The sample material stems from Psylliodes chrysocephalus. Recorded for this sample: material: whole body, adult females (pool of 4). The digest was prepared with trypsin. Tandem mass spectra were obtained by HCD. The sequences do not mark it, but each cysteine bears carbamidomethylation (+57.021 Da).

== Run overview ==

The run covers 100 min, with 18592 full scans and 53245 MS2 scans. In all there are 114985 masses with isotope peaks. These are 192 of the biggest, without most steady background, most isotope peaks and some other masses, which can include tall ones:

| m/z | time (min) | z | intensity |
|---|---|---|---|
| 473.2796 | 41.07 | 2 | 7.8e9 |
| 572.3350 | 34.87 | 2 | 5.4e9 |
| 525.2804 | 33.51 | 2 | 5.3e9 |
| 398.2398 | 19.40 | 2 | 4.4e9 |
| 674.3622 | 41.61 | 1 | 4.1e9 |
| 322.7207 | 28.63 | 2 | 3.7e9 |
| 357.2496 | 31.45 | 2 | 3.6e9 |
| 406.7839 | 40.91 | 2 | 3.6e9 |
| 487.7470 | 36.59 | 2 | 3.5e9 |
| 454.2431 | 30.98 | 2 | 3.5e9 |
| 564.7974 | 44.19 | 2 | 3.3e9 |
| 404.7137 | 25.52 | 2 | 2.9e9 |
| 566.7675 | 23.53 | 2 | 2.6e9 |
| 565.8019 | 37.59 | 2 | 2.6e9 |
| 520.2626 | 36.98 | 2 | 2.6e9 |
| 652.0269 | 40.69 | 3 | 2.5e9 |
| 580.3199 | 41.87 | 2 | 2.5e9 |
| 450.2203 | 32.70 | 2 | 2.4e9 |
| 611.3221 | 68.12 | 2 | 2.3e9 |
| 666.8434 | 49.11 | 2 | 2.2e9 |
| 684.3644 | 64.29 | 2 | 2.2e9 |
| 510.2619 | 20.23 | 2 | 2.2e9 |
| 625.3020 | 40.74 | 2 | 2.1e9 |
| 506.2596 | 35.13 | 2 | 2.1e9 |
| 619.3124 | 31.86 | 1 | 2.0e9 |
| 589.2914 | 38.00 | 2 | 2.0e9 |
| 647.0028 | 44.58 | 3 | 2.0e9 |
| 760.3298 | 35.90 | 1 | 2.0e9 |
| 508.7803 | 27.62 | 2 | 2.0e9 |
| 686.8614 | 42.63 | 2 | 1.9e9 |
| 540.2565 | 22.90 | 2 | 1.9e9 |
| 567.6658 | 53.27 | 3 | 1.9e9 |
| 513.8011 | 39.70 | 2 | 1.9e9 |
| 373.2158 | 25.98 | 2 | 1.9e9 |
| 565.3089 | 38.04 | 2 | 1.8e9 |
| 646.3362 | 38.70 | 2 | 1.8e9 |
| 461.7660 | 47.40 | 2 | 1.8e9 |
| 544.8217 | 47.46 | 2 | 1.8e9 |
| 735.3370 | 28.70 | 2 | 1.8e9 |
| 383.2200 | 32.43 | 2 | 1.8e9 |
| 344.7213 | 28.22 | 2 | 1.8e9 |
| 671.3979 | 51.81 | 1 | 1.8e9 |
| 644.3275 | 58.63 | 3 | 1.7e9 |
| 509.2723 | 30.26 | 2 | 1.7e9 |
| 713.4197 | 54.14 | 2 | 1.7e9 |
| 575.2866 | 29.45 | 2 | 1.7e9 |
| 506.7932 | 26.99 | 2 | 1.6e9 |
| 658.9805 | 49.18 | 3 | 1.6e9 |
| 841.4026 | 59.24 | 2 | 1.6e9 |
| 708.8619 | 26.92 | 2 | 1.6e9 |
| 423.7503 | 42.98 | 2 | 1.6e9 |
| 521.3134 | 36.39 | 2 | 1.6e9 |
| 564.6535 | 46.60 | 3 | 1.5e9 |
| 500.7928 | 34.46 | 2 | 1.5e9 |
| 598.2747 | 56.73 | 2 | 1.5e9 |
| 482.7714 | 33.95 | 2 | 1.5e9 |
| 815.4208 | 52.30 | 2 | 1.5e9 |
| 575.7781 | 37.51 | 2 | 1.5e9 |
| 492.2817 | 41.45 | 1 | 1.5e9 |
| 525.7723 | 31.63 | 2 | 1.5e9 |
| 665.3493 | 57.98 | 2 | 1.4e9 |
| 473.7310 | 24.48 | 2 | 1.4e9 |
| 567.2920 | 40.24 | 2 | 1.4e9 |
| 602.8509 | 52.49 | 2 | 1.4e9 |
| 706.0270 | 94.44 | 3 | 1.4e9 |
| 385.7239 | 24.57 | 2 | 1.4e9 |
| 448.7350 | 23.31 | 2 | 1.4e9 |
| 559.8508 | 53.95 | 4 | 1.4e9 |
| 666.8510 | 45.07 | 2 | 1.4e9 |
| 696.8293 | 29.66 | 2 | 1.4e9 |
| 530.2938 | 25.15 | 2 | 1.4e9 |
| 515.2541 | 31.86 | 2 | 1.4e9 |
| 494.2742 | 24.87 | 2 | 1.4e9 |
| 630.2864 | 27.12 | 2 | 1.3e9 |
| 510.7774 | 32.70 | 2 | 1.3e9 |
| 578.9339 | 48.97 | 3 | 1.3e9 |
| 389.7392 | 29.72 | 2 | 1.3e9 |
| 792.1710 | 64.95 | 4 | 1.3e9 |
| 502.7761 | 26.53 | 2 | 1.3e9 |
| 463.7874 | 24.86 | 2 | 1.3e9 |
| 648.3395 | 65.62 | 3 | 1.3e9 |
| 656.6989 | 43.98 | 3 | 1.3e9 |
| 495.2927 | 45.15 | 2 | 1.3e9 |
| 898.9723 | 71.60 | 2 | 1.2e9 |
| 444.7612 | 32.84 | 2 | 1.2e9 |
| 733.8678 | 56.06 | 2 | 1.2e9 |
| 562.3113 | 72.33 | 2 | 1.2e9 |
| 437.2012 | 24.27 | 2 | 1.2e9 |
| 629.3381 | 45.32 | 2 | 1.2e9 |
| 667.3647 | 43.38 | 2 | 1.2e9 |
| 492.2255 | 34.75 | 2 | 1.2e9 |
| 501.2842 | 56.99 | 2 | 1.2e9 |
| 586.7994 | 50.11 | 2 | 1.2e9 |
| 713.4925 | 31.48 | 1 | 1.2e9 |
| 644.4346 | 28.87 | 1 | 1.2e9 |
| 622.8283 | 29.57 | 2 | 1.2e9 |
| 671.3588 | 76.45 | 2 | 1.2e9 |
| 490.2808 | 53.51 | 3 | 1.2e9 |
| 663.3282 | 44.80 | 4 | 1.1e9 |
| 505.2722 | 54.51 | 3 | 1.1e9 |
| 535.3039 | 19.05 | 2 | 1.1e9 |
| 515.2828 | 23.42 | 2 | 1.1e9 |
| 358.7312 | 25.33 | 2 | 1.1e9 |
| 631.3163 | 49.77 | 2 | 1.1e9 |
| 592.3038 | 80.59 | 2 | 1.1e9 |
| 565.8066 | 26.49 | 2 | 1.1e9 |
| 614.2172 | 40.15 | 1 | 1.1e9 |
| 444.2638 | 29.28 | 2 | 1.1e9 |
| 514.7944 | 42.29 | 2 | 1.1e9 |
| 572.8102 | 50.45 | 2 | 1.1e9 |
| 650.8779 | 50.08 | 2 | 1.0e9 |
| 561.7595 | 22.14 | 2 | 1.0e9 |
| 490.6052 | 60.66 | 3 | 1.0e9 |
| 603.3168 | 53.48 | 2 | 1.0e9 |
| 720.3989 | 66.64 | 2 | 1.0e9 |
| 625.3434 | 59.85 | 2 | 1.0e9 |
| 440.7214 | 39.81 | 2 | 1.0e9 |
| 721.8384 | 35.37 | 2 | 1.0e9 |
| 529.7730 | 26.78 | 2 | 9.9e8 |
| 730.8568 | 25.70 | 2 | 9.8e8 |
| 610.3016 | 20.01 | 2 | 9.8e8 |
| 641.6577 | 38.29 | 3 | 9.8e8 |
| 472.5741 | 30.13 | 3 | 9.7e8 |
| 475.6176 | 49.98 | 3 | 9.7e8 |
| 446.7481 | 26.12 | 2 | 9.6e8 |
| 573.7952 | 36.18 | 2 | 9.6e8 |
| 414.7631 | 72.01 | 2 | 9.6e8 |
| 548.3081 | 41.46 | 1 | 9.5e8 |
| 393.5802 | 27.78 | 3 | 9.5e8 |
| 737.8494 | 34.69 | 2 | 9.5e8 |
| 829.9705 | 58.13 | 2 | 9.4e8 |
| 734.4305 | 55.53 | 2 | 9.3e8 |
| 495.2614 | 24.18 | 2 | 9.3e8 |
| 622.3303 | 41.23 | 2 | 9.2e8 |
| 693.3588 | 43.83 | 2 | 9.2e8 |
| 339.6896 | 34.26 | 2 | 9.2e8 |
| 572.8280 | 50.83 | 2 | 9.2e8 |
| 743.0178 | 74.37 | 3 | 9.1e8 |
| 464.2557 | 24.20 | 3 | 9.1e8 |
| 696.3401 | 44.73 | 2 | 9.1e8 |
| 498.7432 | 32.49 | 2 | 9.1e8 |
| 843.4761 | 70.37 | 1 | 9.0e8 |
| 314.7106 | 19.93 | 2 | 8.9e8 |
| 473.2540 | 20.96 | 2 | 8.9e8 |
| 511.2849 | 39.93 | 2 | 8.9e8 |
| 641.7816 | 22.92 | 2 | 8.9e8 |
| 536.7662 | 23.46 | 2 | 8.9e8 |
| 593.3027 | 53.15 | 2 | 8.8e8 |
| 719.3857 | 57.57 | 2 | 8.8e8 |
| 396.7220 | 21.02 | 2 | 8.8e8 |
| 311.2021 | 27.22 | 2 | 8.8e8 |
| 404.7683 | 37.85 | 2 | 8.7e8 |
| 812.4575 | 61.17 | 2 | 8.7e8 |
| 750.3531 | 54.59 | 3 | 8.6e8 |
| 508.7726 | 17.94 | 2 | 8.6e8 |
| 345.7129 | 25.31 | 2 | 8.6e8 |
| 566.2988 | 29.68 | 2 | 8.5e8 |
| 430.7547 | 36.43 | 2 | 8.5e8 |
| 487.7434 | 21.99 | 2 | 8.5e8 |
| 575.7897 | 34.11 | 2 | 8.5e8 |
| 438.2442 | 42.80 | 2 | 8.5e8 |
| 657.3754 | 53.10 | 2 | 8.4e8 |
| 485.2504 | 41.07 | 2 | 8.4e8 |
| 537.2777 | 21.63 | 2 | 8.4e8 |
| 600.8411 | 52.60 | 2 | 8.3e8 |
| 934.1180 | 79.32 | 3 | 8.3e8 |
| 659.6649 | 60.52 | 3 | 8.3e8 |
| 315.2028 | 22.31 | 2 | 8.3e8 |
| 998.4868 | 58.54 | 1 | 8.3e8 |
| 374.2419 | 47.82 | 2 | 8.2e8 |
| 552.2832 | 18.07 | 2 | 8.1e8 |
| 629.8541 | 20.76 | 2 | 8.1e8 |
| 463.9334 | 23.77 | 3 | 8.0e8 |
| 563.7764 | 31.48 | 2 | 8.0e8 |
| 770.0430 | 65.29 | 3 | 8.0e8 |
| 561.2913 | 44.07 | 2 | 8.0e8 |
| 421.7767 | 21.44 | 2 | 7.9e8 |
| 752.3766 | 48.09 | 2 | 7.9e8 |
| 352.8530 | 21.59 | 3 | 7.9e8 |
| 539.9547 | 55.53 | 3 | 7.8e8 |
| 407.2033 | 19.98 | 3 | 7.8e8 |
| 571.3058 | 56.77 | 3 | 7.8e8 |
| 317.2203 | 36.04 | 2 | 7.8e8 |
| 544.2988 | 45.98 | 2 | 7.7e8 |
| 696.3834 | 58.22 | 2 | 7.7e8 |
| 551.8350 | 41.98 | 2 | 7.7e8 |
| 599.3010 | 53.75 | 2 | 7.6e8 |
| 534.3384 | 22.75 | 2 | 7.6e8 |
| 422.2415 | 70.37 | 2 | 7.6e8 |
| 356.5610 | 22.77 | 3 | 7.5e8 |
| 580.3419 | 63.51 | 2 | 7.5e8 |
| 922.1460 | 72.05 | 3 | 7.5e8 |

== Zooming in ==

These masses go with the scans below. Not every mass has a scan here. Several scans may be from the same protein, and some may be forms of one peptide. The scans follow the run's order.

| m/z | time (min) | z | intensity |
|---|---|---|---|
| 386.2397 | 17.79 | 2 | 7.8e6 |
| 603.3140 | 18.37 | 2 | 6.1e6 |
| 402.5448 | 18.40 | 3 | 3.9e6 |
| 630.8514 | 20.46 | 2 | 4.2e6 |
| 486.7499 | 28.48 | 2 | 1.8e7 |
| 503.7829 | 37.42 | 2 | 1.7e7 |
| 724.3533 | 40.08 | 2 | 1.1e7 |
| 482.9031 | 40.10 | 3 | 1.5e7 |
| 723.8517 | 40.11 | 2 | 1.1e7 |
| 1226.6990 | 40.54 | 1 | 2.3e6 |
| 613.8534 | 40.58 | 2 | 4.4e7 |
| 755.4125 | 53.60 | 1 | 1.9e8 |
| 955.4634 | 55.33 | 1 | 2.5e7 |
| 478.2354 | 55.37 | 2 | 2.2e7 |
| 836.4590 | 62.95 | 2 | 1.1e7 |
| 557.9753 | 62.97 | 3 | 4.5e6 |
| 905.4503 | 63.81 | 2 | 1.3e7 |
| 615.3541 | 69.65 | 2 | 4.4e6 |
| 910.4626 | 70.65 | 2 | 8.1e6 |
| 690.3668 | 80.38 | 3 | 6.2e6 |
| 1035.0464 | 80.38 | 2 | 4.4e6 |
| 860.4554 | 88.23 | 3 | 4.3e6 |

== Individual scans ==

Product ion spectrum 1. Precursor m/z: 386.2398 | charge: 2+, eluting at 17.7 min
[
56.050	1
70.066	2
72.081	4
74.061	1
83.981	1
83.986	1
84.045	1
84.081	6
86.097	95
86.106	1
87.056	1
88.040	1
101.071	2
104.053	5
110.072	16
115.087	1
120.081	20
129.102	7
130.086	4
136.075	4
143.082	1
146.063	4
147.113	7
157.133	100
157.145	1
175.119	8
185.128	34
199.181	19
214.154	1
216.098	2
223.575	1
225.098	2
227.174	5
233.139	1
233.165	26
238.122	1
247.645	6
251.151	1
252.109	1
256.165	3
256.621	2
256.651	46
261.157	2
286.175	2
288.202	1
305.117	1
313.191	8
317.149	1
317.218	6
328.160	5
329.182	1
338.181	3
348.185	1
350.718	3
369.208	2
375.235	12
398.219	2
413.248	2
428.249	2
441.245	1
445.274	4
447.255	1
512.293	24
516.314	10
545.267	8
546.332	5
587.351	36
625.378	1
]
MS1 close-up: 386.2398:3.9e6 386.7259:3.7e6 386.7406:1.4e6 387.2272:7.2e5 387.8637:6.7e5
Best hit: ALAAQGLK (99%)
What each peak is:
* 84.045 = imm Q-NH3
* 84.081 = imm K-NH3
* 86.097 = imm L/I
* 101.071 = imm Q
* 115.087 = internal AA-CO
* 129.102 = y1-H2O
* 130.086 = y1-NH3
* 143.082 = internal AA
* 147.113 = y1
* 157.133 = a2
* 185.128 = b2
* 256.165 = b3
* 317.218 = y3
* 328.160 = internal AAQG
* 350.718 = y7++
* 428.249 = y4-NH3
* 445.274 = y4
* 516.314 = y5
* 587.351 = y6

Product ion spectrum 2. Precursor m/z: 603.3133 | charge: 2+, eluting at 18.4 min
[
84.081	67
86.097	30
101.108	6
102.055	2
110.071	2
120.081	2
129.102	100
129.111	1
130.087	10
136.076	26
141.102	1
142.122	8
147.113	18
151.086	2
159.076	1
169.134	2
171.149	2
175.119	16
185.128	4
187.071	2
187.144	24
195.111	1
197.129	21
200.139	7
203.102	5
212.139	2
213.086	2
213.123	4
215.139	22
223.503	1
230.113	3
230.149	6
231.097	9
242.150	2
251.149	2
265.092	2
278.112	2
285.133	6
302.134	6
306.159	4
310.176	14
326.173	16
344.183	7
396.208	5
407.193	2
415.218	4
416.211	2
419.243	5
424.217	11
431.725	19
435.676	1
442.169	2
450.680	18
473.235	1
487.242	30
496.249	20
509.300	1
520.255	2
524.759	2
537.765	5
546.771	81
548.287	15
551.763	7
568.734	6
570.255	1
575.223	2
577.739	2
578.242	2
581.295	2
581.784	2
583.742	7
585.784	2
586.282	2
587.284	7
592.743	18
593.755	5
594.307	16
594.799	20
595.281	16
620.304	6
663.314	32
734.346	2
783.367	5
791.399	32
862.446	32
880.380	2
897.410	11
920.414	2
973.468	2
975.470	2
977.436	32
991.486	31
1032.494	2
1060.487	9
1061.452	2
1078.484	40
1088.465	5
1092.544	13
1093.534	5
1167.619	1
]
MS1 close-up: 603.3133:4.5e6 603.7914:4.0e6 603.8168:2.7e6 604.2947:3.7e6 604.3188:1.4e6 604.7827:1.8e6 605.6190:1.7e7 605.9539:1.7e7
Best hit: ITEAKDELMR (99%)
What each peak is:
* 84.081 = imm K-NH3
* 86.097 = imm L/I
* 101.108 = imm K
* 102.055 = imm E
* 175.119 = y1
* 187.144 = a2
* 197.129 = b2-H2O
* 200.139 = internal AK
* 203.102 = internal TE-CO
* 213.086 = internal TE-H2O
* 215.139 = b2
* 231.097 = internal TE
* 302.134 = internal TEA
* 306.159 = y2
* 326.173 = b3-H2O
* 344.183 = b3
* 396.208 = y6++
* 415.218 = b4
* 419.243 = y3
* 431.725 = y7++
* 487.242 = y8-H2O++
* 496.249 = y8++
* 537.765 = y9-H2O++
* 546.771 = y9++
* 548.287 = y4
* 594.307 = precursor-H2O++
* 594.799 = precursor-NH3++
* 663.314 = y5
* 791.399 = y6
* 862.446 = y7
* 973.468 = y8-H2O
* 991.486 = y8
* 1092.544 = y9

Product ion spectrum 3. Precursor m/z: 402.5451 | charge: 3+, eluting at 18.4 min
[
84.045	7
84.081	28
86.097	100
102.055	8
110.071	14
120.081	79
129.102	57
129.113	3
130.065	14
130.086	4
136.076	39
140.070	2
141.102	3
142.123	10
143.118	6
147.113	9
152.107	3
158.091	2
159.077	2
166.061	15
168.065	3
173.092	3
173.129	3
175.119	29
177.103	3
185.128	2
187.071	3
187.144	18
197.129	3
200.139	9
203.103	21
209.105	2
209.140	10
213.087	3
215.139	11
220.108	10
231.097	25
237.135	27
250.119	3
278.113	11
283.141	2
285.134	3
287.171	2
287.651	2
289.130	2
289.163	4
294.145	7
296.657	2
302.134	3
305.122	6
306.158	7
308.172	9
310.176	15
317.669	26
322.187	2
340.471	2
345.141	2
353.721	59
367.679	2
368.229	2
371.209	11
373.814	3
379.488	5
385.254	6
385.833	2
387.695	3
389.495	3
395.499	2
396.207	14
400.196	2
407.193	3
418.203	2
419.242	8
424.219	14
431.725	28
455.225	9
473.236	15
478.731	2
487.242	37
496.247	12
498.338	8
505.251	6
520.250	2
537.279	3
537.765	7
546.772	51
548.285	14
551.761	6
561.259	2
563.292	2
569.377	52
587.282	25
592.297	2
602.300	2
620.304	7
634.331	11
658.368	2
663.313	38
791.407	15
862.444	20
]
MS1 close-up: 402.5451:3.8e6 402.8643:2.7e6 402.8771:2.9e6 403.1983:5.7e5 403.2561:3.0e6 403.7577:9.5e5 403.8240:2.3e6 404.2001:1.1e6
The same neutral mass as scan 2, at another charge and at about the same time. Recurring here: scan 2's y4, y5, y6, y6++, y7, y7++, y8++ and y9++.
Best hit: ITEAKDELMR (99%)
What each peak is:
* 84.045 = imm E-H2O
* 84.081 = imm K-NH3
* 86.097 = imm L/I
* 102.055 = imm E
* 129.113 = imm R
* 158.091 = y1-NH3
* 175.119 = y1
* 187.144 = a2
* 197.129 = b2-H2O
* 215.139 = b2
* 289.130 = y2-NH3
* 302.134 = internal TEA
* 306.158 = y2
* 387.695 = y6-NH3++
* 396.207 = y6++
* 419.242 = y3
* 431.725 = y7++
* 487.242 = y8-H2O++
* 496.247 = y8++
* 537.765 = y9-H2O++
* 546.772 = y9++
* 548.285 = y4
* 663.313 = y5
* 791.407 = y6
* 862.444 = y7
Apparently also in the isolation window: VHAIPLR, 2+, precursor 403.26. Ions: b2 237.135, b3 308.172, y3 385.254, y4 498.338, y5 569.377

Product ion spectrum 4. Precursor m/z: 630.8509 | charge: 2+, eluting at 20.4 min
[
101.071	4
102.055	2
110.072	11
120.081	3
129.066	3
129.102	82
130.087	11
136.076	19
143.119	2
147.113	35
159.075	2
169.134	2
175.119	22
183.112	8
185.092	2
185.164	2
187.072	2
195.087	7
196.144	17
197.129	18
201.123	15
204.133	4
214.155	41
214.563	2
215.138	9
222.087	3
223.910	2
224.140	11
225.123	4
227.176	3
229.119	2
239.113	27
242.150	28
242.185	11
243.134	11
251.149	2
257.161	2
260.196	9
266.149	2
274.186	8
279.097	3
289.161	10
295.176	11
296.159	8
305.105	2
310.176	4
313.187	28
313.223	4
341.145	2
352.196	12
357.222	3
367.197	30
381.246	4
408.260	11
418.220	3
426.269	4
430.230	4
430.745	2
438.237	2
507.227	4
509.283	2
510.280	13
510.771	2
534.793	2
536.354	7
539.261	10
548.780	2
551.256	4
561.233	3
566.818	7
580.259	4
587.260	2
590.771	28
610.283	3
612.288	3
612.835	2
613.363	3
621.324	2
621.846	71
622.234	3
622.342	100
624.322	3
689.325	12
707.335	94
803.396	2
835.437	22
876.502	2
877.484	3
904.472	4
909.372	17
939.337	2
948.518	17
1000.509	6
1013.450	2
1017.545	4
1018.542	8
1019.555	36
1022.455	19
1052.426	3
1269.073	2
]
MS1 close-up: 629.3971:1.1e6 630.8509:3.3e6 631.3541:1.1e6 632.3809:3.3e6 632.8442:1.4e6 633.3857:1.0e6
Best hit: QLALKPAGDGYK (99%)
What each peak is:
* 101.071 = a1
* 129.066 = internal AG
* 129.102 = y1-H2O
* 130.087 = y1-NH3
* 136.076 = imm Y
* 147.113 = y1
* 214.155 = a2
* 224.140 = b2-H2O
* 225.123 = b2-NH3
* 242.150 = b2
* 242.185 = internal LK
* 295.176 = b3-H2O
* 296.159 = b3-NH3
* 310.176 = y2
* 313.187 = b3
* 313.223 = internal ALK
* 341.145 = internal PAGD
* 367.197 = y3
* 408.260 = b4-H2O
* 418.220 = y8++
* 426.269 = b4
* 510.280 = y10++
* 536.354 = b5-H2O
* 561.233 = internal PAGDGY
* 566.818 = y11++
* 610.283 = y6
* 621.846 = precursor-H2O++
* 622.342 = precursor-NH3++
* 689.325 = y7-H2O
* 707.335 = y7
* 835.437 = y8
* 876.502 = b9-H2O
* 877.484 = b9-NH3
* 948.518 = y9
* 1019.555 = y10

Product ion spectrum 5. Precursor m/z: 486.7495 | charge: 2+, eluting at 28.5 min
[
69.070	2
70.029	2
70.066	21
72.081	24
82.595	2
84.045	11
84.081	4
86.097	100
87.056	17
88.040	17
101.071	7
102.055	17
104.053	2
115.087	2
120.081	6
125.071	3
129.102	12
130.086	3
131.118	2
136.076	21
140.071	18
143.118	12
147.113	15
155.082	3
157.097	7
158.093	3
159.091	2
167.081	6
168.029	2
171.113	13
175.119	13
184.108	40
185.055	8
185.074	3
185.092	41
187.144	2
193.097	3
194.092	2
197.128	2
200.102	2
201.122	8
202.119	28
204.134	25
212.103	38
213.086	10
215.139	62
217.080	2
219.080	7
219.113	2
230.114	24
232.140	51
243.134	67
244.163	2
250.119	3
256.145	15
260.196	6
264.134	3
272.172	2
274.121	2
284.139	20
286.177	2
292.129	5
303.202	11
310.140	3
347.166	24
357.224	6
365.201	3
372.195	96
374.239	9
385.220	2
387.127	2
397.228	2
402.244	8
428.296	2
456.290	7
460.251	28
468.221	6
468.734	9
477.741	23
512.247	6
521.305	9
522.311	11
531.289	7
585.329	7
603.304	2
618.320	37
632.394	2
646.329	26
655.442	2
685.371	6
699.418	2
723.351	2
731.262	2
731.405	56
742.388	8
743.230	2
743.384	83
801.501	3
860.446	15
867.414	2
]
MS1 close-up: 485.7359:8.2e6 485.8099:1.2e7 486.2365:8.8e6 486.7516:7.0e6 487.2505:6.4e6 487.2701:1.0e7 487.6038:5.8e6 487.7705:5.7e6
Best hit: QTPWLDGR (99%)
What each peak is:
* 70.066 = imm P
* 84.045 = imm Q-NH3
* 86.097 = imm L/I
* 88.040 = imm D
* 101.071 = a1
* 158.093 = y1-NH3
* 159.091 = imm W
* 175.119 = y1
* 202.119 = a2
* 212.103 = b2-H2O
* 213.086 = b2-NH3
* 230.114 = b2
* 232.140 = y2
* 256.145 = internal PW-CO
* 284.139 = internal PW
* 310.140 = b3-NH3
* 347.166 = y3
* 372.195 = y6++
* 460.251 = y4
* 477.741 = precursor-H2O++
* 512.247 = internal PWLD
* 646.329 = y5
* 723.351 = b6-H2O
* 743.384 = y6

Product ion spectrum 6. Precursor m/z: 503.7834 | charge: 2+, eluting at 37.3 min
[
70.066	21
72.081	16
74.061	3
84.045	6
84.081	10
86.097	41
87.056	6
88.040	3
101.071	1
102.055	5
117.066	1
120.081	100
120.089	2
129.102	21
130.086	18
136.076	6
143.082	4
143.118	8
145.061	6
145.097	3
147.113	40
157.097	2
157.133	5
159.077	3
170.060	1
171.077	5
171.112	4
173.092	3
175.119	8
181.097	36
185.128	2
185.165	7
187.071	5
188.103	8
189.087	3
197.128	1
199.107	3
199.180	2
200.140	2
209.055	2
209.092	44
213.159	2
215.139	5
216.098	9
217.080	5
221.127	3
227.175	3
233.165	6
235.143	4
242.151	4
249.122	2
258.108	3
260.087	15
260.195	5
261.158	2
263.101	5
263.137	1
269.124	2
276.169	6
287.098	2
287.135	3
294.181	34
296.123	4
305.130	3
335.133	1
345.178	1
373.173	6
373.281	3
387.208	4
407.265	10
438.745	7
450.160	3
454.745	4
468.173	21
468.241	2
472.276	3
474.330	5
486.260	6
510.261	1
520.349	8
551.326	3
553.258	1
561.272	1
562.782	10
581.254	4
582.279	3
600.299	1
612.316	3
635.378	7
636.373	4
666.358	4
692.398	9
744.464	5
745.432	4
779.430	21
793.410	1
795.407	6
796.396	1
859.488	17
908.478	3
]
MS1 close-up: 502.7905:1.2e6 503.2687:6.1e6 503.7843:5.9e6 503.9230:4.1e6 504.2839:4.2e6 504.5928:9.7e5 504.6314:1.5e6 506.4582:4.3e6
Best hit: EVGSNLLFK (98%)
What each peak is:
* 72.081 = imm V
* 84.045 = imm E-H2O
* 84.081 = imm K-NH3
* 86.097 = imm L/I
* 87.056 = imm N
* 102.055 = a1
* 120.081 = imm F
* 129.102 = y1-H2O
* 130.086 = y1-NH3
* 147.113 = y1
* 276.169 = y2-H2O
* 294.181 = y2
* 345.178 = a4
* 373.173 = b4
* 407.265 = y3
* 520.349 = y4
* 600.299 = b6

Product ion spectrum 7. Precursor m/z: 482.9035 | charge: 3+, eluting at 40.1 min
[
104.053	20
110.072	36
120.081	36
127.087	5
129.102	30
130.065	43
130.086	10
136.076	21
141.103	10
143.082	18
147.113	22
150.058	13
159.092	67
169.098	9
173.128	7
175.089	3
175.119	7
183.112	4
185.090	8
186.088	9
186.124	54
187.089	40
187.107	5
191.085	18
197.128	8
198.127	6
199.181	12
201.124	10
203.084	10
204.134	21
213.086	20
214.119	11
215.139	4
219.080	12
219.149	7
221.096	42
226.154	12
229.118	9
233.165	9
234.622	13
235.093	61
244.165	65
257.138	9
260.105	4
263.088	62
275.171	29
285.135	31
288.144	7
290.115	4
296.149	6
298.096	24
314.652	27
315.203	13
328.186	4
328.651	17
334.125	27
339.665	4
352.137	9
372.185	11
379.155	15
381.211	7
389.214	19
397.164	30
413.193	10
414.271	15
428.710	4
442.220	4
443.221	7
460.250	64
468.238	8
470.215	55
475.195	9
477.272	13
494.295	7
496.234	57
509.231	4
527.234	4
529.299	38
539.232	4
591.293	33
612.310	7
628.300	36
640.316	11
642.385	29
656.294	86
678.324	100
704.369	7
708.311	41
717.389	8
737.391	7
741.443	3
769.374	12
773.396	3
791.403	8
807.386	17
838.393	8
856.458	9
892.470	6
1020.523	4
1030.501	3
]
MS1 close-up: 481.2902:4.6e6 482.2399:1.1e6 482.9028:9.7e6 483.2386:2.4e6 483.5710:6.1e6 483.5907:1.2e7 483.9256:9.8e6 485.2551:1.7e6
Best hit: HFGAGWLSMANAGK (99%)
What each peak is:
* 104.053 = imm M
* 110.072 = imm H
* 120.081 = imm F
* 129.102 = y1-H2O
* 130.086 = y1-NH3
* 147.113 = y1
* 159.092 = imm W
* 186.088 = internal GAG
* 186.124 = y2-H2O
* 187.107 = y2-NH3
* 204.134 = y2
* 257.138 = a2
* 275.171 = y3
* 285.135 = b2
* 290.115 = internal SMA
* 296.149 = y6++
* 328.651 = b6++
* 339.665 = y7++
* 372.185 = y4-NH3
* 389.214 = y4
* 413.193 = b4
* 428.710 = b8++
* 442.220 = a5
* 443.221 = y5-NH3
* 460.250 = y5
* 470.215 = b5
* 591.293 = y6
* 628.300 = a6
* 656.294 = b6
* 678.324 = y7
* 769.374 = b7
* 773.396 = y8-H2O
* 791.403 = y8
* 838.393 = b8-H2O

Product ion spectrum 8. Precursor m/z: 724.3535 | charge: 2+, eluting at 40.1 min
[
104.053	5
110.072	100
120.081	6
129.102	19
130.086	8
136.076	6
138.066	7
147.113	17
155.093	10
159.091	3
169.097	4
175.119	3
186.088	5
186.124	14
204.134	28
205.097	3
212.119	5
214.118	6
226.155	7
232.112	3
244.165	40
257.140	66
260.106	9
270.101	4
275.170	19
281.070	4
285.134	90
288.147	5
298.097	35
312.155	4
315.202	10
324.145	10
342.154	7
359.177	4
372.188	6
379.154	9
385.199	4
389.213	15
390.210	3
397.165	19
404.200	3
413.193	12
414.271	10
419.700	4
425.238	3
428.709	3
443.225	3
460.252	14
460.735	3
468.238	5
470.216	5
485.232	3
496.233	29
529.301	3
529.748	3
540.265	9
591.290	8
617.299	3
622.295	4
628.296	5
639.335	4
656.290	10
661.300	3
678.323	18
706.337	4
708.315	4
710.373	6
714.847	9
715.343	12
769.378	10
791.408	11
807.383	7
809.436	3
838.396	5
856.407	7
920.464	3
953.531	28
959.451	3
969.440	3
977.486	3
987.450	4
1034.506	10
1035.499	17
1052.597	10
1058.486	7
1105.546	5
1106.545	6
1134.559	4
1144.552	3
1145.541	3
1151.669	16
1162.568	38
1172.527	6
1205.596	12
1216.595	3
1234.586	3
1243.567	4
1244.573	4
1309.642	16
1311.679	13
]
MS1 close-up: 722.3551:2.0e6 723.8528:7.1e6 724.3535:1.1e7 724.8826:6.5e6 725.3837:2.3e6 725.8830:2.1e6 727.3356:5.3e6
Best hit: HFGAGWLSMANAGK with an M+1 precursor (99%)
What each peak is:
* 104.053 = imm M
* 110.072 = imm H
* 120.081 = imm F
* 129.102 = y1-H2O
* 130.086 = y1-NH3
* 147.113 = y1
* 159.091 = imm W
* 186.088 = internal AN
* 186.124 = y2-H2O
* 204.134 = y2
* 205.097 = internal FG
* 257.140 = a2
* 275.170 = y3
* 285.134 = b2
* 324.145 = b3-H2O
* 342.154 = b3
* 372.188 = y4-NH3
* 385.199 = a4
* 389.213 = y4
* 413.193 = b4
* 419.700 = b8-H2O++
* 428.709 = b8++
* 443.225 = y5-NH3
* 460.252 = y5
* 470.216 = b5
* 529.748 = b10++
* 591.290 = y6
* 628.296 = a6
* 656.290 = b6
* 661.300 = y7-NH3
* 678.323 = y7
* 714.847 = precursor-H2O++
* 715.343 = precursor-NH3++
* 769.378 = b7
* 791.408 = y8
* 838.396 = b8-H2O
* 856.407 = b8
* 959.451 = a9
* 969.440 = b9-H2O
* 977.486 = y9
* 987.450 = b9
* 1034.506 = y10
* 1058.486 = b10
* 1105.546 = y11
* 1106.545 = y11 iso1
* 1144.552 = y12-H2O
* 1145.541 = y12-NH3
* 1162.568 = y12
* 1172.527 = b11
* 1243.567 = b12
* 1244.573 = b12 iso1
* 1309.642 = y13

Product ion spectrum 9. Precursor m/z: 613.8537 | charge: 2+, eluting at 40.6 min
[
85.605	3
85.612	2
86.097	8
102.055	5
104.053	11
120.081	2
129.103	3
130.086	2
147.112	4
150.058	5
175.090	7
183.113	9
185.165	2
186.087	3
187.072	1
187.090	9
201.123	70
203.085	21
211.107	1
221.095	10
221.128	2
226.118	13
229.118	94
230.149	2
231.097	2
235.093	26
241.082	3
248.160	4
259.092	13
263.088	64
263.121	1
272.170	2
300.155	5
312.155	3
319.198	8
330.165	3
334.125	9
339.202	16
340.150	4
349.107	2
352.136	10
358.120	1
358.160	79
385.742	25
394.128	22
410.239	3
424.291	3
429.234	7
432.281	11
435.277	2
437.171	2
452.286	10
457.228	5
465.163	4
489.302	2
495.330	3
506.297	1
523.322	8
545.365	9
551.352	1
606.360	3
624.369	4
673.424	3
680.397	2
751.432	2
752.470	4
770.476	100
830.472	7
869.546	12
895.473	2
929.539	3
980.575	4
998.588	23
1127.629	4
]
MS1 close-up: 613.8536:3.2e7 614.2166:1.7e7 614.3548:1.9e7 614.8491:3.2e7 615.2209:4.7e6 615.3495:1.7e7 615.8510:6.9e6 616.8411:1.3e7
Best hit: VEEVPQLLATK (99%)
What each peak is:
* 86.097 = imm L/I
* 102.055 = imm E
* 129.103 = y1-H2O
* 130.086 = y1-NH3
* 147.112 = y1
* 201.123 = a2
* 211.107 = b2-H2O
* 226.118 = internal PQ
* 229.118 = b2
* 230.149 = y2-H2O
* 231.097 = internal EE-CO
* 241.082 = internal EE-H2O
* 248.160 = y2
* 259.092 = internal EE
* 319.198 = y3
* 330.165 = a3
* 339.202 = internal PQL
* 340.150 = b3-H2O
* 358.160 = b3
* 385.742 = y7++
* 429.234 = a4
* 432.281 = y4
* 435.277 = y8++
* 452.286 = internal PQLL
* 457.228 = b4
* 523.322 = internal PQLLA
* 545.365 = y5
* 624.369 = internal PQLLAT
* 673.424 = y6
* 752.470 = y7-H2O
* 770.476 = y7
* 869.546 = y8
* 980.575 = y9-H2O
* 998.588 = y9
* 1127.629 = y10
Apparently also in the isolation window: ADLVNNLGTIAK, 2+, precursor 614.85. Ions: b2 187.072, b3 300.155, y5 489.302, y8 830.472, y9 929.539

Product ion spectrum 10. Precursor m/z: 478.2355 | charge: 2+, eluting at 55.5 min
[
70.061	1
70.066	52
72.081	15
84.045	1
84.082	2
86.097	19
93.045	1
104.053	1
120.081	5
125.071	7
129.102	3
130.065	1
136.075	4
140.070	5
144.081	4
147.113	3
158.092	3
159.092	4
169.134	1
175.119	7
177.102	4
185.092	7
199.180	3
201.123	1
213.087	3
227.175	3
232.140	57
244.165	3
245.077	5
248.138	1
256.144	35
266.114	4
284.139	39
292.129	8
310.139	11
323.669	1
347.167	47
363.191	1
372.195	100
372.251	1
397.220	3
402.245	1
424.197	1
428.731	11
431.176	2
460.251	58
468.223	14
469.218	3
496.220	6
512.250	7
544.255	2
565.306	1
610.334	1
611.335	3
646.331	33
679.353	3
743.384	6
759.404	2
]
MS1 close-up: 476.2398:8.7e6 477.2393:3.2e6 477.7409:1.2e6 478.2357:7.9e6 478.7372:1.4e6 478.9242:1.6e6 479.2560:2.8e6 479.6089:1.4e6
Relative to scan 5, this peptide measures about 17.03 Da lighter. Shared peaks include that scan's y1, y2, y3, y4, y5, y6 and y6++. Moved by the same mass: that scan's b2 to 213.087.
Best hit: [-17.0265]-QTPWLDGR (99%)
What each peak is:
* 70.066 = imm P
* 84.045 = a1
* 86.097 = imm L/I
* 158.092 = y1-NH3
* 159.092 = imm W
* 175.119 = y1
* 185.092 = a2
* 213.087 = b2
* 232.140 = y2
* 256.144 = internal PW-CO
* 284.139 = internal PW
* 292.129 = b3-H2O
* 310.139 = b3
* 323.669 = y5++
* 347.167 = y3
* 363.191 = y6-H2O++
* 372.195 = y6++
* 397.220 = internal PWL
* 460.251 = y4
* 468.223 = a4
* 496.220 = b4
* 512.250 = internal PWLD
* 646.331 = y5
* 743.384 = y6

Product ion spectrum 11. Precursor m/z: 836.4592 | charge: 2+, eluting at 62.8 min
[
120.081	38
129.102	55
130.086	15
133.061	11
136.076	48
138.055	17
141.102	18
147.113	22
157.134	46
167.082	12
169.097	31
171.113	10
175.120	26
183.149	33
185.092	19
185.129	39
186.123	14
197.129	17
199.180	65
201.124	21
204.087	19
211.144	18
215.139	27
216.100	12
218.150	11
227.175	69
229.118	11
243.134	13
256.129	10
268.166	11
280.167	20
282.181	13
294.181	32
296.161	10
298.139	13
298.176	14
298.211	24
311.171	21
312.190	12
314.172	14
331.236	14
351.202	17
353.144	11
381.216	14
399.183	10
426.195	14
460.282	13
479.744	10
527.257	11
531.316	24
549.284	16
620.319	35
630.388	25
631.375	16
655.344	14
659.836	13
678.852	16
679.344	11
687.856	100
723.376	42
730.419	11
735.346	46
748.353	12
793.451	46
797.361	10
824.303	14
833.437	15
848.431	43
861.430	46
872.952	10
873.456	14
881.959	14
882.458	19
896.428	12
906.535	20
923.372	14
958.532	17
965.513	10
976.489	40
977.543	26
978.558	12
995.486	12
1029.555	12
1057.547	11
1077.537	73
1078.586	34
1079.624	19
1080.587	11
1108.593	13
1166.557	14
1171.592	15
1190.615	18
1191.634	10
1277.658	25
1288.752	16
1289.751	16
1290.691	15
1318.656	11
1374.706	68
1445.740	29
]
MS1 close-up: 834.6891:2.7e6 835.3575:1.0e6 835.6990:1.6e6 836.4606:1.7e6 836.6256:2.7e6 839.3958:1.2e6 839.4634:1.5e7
Best hit: IIAPSLTQIDATLCR (99%)
What each peak is:
* 175.120 = y1
* 199.180 = a2
* 227.175 = b2
* 256.129 = internal APS
* 280.167 = internal PSL-H2O
* 282.181 = internal IAP
* 298.176 = internal PSL
* 298.211 = b3
* 479.744 = y8-H2O++
* 549.284 = y4
* 620.319 = y5
* 678.852 = y12-H2O++
* 679.344 = y12-NH3++
* 687.856 = y12++
* 723.376 = y13++
* 735.346 = y6
* 848.431 = y7
* 976.489 = y8
* 1077.537 = y9
* 1190.615 = y10
* 1277.658 = y11
* 1374.706 = y12
* 1445.740 = y13

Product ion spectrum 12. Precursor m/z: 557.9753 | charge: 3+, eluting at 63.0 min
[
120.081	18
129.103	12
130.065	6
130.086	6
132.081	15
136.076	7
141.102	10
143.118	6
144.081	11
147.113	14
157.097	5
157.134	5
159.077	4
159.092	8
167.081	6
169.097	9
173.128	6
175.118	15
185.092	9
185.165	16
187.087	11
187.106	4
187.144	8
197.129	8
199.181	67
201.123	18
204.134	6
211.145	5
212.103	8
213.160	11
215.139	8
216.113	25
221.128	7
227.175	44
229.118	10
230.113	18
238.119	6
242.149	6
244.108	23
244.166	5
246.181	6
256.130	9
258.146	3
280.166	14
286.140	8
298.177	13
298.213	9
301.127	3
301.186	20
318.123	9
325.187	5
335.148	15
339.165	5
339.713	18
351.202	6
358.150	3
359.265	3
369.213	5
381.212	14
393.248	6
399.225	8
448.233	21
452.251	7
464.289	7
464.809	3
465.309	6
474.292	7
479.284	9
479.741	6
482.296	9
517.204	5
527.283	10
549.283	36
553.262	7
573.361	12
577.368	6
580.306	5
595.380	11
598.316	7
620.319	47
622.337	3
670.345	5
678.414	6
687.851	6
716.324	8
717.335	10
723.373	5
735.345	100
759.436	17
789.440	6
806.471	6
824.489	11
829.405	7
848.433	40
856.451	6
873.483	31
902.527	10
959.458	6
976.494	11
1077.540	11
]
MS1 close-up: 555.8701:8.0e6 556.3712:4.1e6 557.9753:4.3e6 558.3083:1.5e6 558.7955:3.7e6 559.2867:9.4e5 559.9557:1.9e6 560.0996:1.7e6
Same neutral mass as scan 11, at another charge and at about the same time. Recurring here: scan 11's y4, y5, y6, y7, y8, y9, y12++ and y13++.
Best hit: IIAPSLTQIDATLCR (99%)
What each peak is:
* 141.102 = internal AP-CO
* 157.097 = internal PS-CO
* 167.081 = internal PS-H2O
* 169.097 = internal AP
* 173.128 = internal SL-CO
* 175.118 = y1
* 185.092 = internal PS
* 187.144 = internal LT-CO
* 197.129 = internal LT-H2O
* 199.181 = a2
* 201.123 = internal SL
* 212.103 = internal TQ-H2O
* 215.139 = internal LT
* 227.175 = b2
* 229.118 = internal ID
* 230.113 = internal TQ
* 238.119 = internal APS-H2O
* 242.149 = internal QI
* 256.130 = internal APS
* 280.166 = internal PSL-H2O
* 298.177 = internal PSL
* 298.213 = b3
* 318.123 = y2-NH3
* 335.148 = y2
* 369.213 = internal IAPS
* 399.225 = internal PSLT
* 448.233 = y3
* 464.289 = b5-H2O
* 479.741 = y8-H2O++
* 482.296 = b5
* 527.283 = internal PSLTQ
* 549.283 = y4
* 577.368 = b6-H2O
* 595.380 = b6
* 620.319 = y5
* 678.414 = b7-H2O
* 687.851 = y12++
* 717.335 = y6-H2O
* 723.373 = y13++
* 735.345 = y6
* 806.471 = b8-H2O
* 824.489 = b8
* 848.433 = y7
* 959.458 = y8-NH3
* 976.494 = y8
* 1077.540 = y9

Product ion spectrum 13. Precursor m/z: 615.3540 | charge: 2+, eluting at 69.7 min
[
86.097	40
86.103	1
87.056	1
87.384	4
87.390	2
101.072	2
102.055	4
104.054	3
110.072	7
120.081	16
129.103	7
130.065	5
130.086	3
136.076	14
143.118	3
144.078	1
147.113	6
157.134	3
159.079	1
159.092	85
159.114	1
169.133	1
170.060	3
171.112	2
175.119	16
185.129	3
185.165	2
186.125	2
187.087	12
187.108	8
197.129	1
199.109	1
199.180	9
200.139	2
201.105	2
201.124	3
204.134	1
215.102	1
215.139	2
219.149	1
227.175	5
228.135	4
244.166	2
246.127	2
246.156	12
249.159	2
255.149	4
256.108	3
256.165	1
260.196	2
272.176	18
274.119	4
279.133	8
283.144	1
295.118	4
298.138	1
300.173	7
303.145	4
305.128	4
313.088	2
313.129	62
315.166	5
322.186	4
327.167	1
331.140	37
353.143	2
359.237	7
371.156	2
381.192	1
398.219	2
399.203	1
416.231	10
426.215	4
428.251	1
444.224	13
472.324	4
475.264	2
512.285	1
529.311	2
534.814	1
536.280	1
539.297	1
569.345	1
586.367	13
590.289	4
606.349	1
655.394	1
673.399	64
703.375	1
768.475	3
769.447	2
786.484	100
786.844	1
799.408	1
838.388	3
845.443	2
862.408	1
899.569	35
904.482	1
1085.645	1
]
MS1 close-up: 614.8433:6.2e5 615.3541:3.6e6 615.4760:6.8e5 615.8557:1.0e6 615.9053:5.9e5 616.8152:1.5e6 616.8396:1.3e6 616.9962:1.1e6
Best hit: GSWILSNLLAR (99%)
What each peak is:
* 86.097 = imm L/I
* 87.056 = imm N
* 157.134 = internal LA-CO
* 159.092 = imm W
* 175.119 = y1
* 185.129 = internal LA
* 199.180 = internal IL-CO
* 200.139 = internal NL-CO
* 201.124 = internal LS
* 227.175 = internal IL
* 228.135 = internal NL
* 246.156 = y2
* 256.108 = internal SW-H2O
* 272.176 = internal WI-CO
* 274.119 = internal SW
* 300.173 = internal WI
* 303.145 = a3
* 313.129 = b3-H2O
* 315.166 = internal LSN
* 331.140 = b3
* 359.237 = y3
* 416.231 = a4
* 426.215 = b4-H2O
* 428.251 = internal ILSN
* 444.224 = b4
* 472.324 = y4
* 534.814 = y9-NH3++
* 539.297 = b5-H2O
* 569.345 = y5-NH3
* 586.367 = y5
* 606.349 = precursor-H2O++
* 655.394 = y6-H2O
* 673.399 = y6
* 768.475 = y7-H2O
* 786.484 = y7
* 899.569 = y8
* 1085.645 = y9

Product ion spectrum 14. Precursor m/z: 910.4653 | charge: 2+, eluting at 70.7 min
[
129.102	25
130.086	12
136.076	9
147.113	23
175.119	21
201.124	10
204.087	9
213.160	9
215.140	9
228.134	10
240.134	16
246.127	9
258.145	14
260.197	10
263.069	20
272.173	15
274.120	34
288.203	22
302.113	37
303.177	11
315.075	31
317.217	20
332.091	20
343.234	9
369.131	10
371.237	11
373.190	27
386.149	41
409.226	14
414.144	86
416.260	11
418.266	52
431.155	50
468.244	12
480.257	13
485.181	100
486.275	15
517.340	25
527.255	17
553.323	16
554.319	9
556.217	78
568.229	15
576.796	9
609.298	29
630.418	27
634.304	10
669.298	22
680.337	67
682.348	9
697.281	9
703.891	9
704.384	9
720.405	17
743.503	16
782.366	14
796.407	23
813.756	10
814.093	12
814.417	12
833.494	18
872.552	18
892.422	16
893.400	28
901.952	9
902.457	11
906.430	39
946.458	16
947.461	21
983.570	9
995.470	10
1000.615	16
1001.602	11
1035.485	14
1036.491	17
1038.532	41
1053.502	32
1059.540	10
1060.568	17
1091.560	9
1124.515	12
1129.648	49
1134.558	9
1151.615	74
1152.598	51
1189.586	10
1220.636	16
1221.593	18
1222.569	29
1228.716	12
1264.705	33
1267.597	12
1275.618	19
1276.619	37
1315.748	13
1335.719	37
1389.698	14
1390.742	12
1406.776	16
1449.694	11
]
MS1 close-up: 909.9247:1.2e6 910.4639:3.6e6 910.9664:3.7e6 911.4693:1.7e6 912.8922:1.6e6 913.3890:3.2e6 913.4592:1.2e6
Best hit: CGN[-17.0265]VAAILELNEHLQR (40%); or anything else (60%)
What each peak is:
* 175.119 = y1
* 303.177 = y2
* 315.075 = b3
* 386.149 = a4
* 414.144 = b4
* 416.260 = y3
* 485.181 = b5
* 553.323 = y4
* 556.217 = b6
* 669.298 = b7
* 703.891 = y12++
* 796.407 = y6
* 901.952 = precursor-NH3++
* 902.457 = precursor-NH3++ iso1
* 1038.532 = y8
* 1151.615 = y9
* 1264.705 = y10
* 1267.597 = b12
* 1406.776 = y12

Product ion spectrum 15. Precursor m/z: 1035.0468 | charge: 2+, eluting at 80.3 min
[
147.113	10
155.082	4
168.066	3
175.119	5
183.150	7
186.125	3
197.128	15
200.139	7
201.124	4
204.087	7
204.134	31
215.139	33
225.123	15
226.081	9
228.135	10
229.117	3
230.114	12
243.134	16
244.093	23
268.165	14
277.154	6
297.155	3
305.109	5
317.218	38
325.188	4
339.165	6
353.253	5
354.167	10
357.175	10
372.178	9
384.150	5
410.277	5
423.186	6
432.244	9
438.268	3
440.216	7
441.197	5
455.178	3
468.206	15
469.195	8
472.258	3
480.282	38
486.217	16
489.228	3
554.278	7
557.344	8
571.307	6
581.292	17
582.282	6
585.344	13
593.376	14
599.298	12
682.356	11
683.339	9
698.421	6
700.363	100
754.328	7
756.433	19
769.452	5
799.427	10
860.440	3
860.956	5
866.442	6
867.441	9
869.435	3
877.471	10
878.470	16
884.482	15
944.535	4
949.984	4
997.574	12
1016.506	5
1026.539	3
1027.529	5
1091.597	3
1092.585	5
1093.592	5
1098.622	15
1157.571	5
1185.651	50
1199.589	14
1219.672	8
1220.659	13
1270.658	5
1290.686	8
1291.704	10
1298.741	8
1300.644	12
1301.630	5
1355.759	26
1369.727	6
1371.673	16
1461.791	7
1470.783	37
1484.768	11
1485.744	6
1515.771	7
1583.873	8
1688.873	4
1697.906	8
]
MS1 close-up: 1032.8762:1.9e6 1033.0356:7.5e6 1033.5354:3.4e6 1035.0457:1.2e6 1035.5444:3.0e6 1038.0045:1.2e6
Best hit: EIENLDGLSTLQYLYLGK (99%)
What each peak is:
* 147.113 = y1
* 186.125 = y2-H2O
* 200.139 = internal NL-CO
* 201.124 = internal LS
* 204.134 = y2
* 215.139 = a2
* 225.123 = b2-H2O
* 226.081 = internal EN-H2O
* 228.135 = internal NL
* 229.117 = internal LD
* 243.134 = b2
* 244.093 = internal EN
* 277.154 = internal YL
* 317.218 = y3
* 339.165 = internal IEN-H2O
* 354.167 = b3-H2O
* 357.175 = internal IEN
* 372.178 = b3
* 440.216 = internal YLY
* 468.206 = b4-H2O
* 469.195 = b4-NH3
* 480.282 = y4
* 486.217 = b4
* 571.307 = a5
* 581.292 = b5-H2O
* 582.282 = b5-NH3
* 599.298 = b5
* 754.328 = b7-NH3
* 756.433 = y6
* 884.482 = y7
* 997.574 = y8
* 1026.539 = precursor-NH3++
* 1098.622 = y9
* 1185.651 = y10
* 1298.741 = y11
* 1355.759 = y12
* 1470.783 = y13
* 1583.873 = y14
* 1697.906 = y15

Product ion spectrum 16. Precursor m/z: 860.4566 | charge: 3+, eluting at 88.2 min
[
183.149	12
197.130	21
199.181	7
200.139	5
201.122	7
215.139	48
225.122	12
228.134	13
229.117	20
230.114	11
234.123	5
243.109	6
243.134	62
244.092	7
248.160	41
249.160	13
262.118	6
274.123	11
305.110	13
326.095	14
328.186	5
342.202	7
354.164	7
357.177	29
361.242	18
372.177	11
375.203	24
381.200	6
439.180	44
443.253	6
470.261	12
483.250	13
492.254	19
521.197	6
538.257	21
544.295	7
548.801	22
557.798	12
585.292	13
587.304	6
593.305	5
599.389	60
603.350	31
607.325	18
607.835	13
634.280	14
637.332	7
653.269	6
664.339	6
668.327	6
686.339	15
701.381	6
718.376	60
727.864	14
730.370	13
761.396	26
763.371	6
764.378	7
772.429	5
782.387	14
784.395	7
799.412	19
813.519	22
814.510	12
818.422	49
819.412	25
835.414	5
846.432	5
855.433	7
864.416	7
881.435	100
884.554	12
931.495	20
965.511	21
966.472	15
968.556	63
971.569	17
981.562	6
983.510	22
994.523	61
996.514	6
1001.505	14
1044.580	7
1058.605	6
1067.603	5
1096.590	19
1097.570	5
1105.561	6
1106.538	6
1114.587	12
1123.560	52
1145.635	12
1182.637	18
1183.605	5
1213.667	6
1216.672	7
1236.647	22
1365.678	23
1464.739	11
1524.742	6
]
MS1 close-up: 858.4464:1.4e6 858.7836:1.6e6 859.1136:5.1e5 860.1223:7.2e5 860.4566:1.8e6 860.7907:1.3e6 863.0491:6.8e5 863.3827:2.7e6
Best hit: IENLDTLTTLVELELYDNQITK with an M+1 precursor (99%)
What each peak is:
* 200.139 = internal NL-CO
* 201.122 = internal LD-CO
* 215.139 = a2
* 225.122 = b2-H2O
* 228.134 = internal NL
* 229.117 = internal LD
* 243.109 = internal NQ
* 243.134 = b2
* 244.092 = internal EN
* 248.160 = y2
* 342.202 = internal LVE
* 354.164 = internal ELE-H2O
* 357.177 = b3
* 361.242 = y3
* 372.177 = internal ELE
* 443.253 = internal LDTL
* 470.261 = b4
* 521.197 = internal YDNQ
* 585.292 = b5
* 603.350 = y5
* 668.327 = b6-H2O
* 686.339 = b6
* 718.376 = y6
* 782.387 = b7-NH3
* 799.412 = b7
* 864.416 = y7-NH3
* 881.435 = y7
* 983.510 = b9-H2O
* 994.523 = y8
* 1001.505 = b9
* 1096.590 = b10-H2O
* 1097.570 = b10-NH3
* 1105.561 = y9-H2O
* 1106.538 = y9-NH3
* 1114.587 = b10
* 1123.560 = y9
* 1213.667 = b11
* 1236.647 = y10
* 1365.678 = y11
* 1464.739 = y12

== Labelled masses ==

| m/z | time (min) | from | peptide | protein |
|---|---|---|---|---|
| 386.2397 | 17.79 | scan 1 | ALAAQGLK | NADH dehydrogenase [ubiquinone] 1 beta subcomplex subunit 3 (A0A9P0DAB4) |
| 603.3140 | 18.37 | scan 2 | ITEAKDELMR | ADP-ribosylation factor (A0A9P0D5L2) |
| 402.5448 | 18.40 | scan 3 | ITEAKDELMR | ADP-ribosylation factor (A0A9P0D5L2) |
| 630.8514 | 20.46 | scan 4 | QLALKPAGDGYK | Peptidyl-prolyl cis-trans isomerase (A0A9P0D631) |
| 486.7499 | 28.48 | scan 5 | QTPWLDGR | Peptidyl-prolyl cis-trans isomerase (A0A9P0D631) |
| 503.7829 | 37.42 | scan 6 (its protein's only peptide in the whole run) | EVGSNLLFK | C2H2-type domain-containing protein (A0A9P0GD36) (rests on one peptide) |
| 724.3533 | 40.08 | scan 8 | HFGAGWLSMANAGK with an M+1 precursor | Peptidyl-prolyl cis-trans isomerase (A0A9P0D631) |
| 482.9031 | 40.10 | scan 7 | HFGAGWLSMANAGK | Peptidyl-prolyl cis-trans isomerase (A0A9P0D631) |
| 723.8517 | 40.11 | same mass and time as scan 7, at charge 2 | HFGAGWLSMANAGK | Peptidyl-prolyl cis-trans isomerase (A0A9P0D631) |
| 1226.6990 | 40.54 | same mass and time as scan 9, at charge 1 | VEEVPQLLATK | NADH dehydrogenase [ubiquinone] 1 beta subcomplex subunit 3 (A0A9P0DAB4) |
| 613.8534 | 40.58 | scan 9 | VEEVPQLLATK | NADH dehydrogenase [ubiquinone] 1 beta subcomplex subunit 3 (A0A9P0DAB4) |
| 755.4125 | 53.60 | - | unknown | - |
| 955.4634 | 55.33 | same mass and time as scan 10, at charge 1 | [-17.0265]-QTPWLDGR | Peptidyl-prolyl cis-trans isomerase (A0A9P0D631) |
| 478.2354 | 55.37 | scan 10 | [-17.0265]-QTPWLDGR | Peptidyl-prolyl cis-trans isomerase (A0A9P0D631) |
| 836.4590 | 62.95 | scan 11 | IIAPSLTQIDATLCR | Dynein axonemal assembly factor 1 homolog (A0A9P0GGC6) |
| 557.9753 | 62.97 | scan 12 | IIAPSLTQIDATLCR | Dynein axonemal assembly factor 1 homolog (A0A9P0GGC6) |
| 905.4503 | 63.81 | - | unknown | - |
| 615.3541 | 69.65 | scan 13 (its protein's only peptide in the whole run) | GSWILSNLLAR | Uncharacterized protein (A0A9P0CHT1) (rests on one peptide) |
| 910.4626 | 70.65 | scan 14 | CGN[-17.0265]VAAILELNEHLQR (only a guess) | Serine/threonine-protein phosphatase (A0A9P0D0X8), if the peptide is right |
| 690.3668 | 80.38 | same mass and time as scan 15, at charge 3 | EIENLDGLSTLQYLYLGK | Dynein axonemal assembly factor 1 homolog (A0A9P0GGC6) |
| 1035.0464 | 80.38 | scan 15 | EIENLDGLSTLQYLYLGK | Dynein axonemal assembly factor 1 homolog (A0A9P0GGC6) |
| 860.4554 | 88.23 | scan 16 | IENLDTLTTLVELELYDNQITK with an M+1 precursor | Dynein axonemal assembly factor 1 homolog (A0A9P0GGC6) |

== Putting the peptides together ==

- Scans 1 and 9: 2 peptides of NADH dehydrogenase [ubiquinone] 1 beta subcomplex subunit 3 (PSYICH_LOCUS14807, A0A9P0DAB4). These scans cover residues 23-33 and 35-42 of its 103 residues.
- Scans 4, 5, 7, 8 and 10: 3 peptides of Peptidyl-prolyl cis-trans isomerase (PSYICH_LOCUS11068, A0A9P0D631). These scans cover residues 82-93, 136-149 and 162-169 of its 224 residues.
- Scans 11, 12, 15 and 16: 3 peptides of Dynein axonemal assembly factor 1 homolog (PSYICH_LOCUS9942, A0A9P0GGC6). These scans cover residues 82-103, 169-186 and 314-328 of its 328 residues.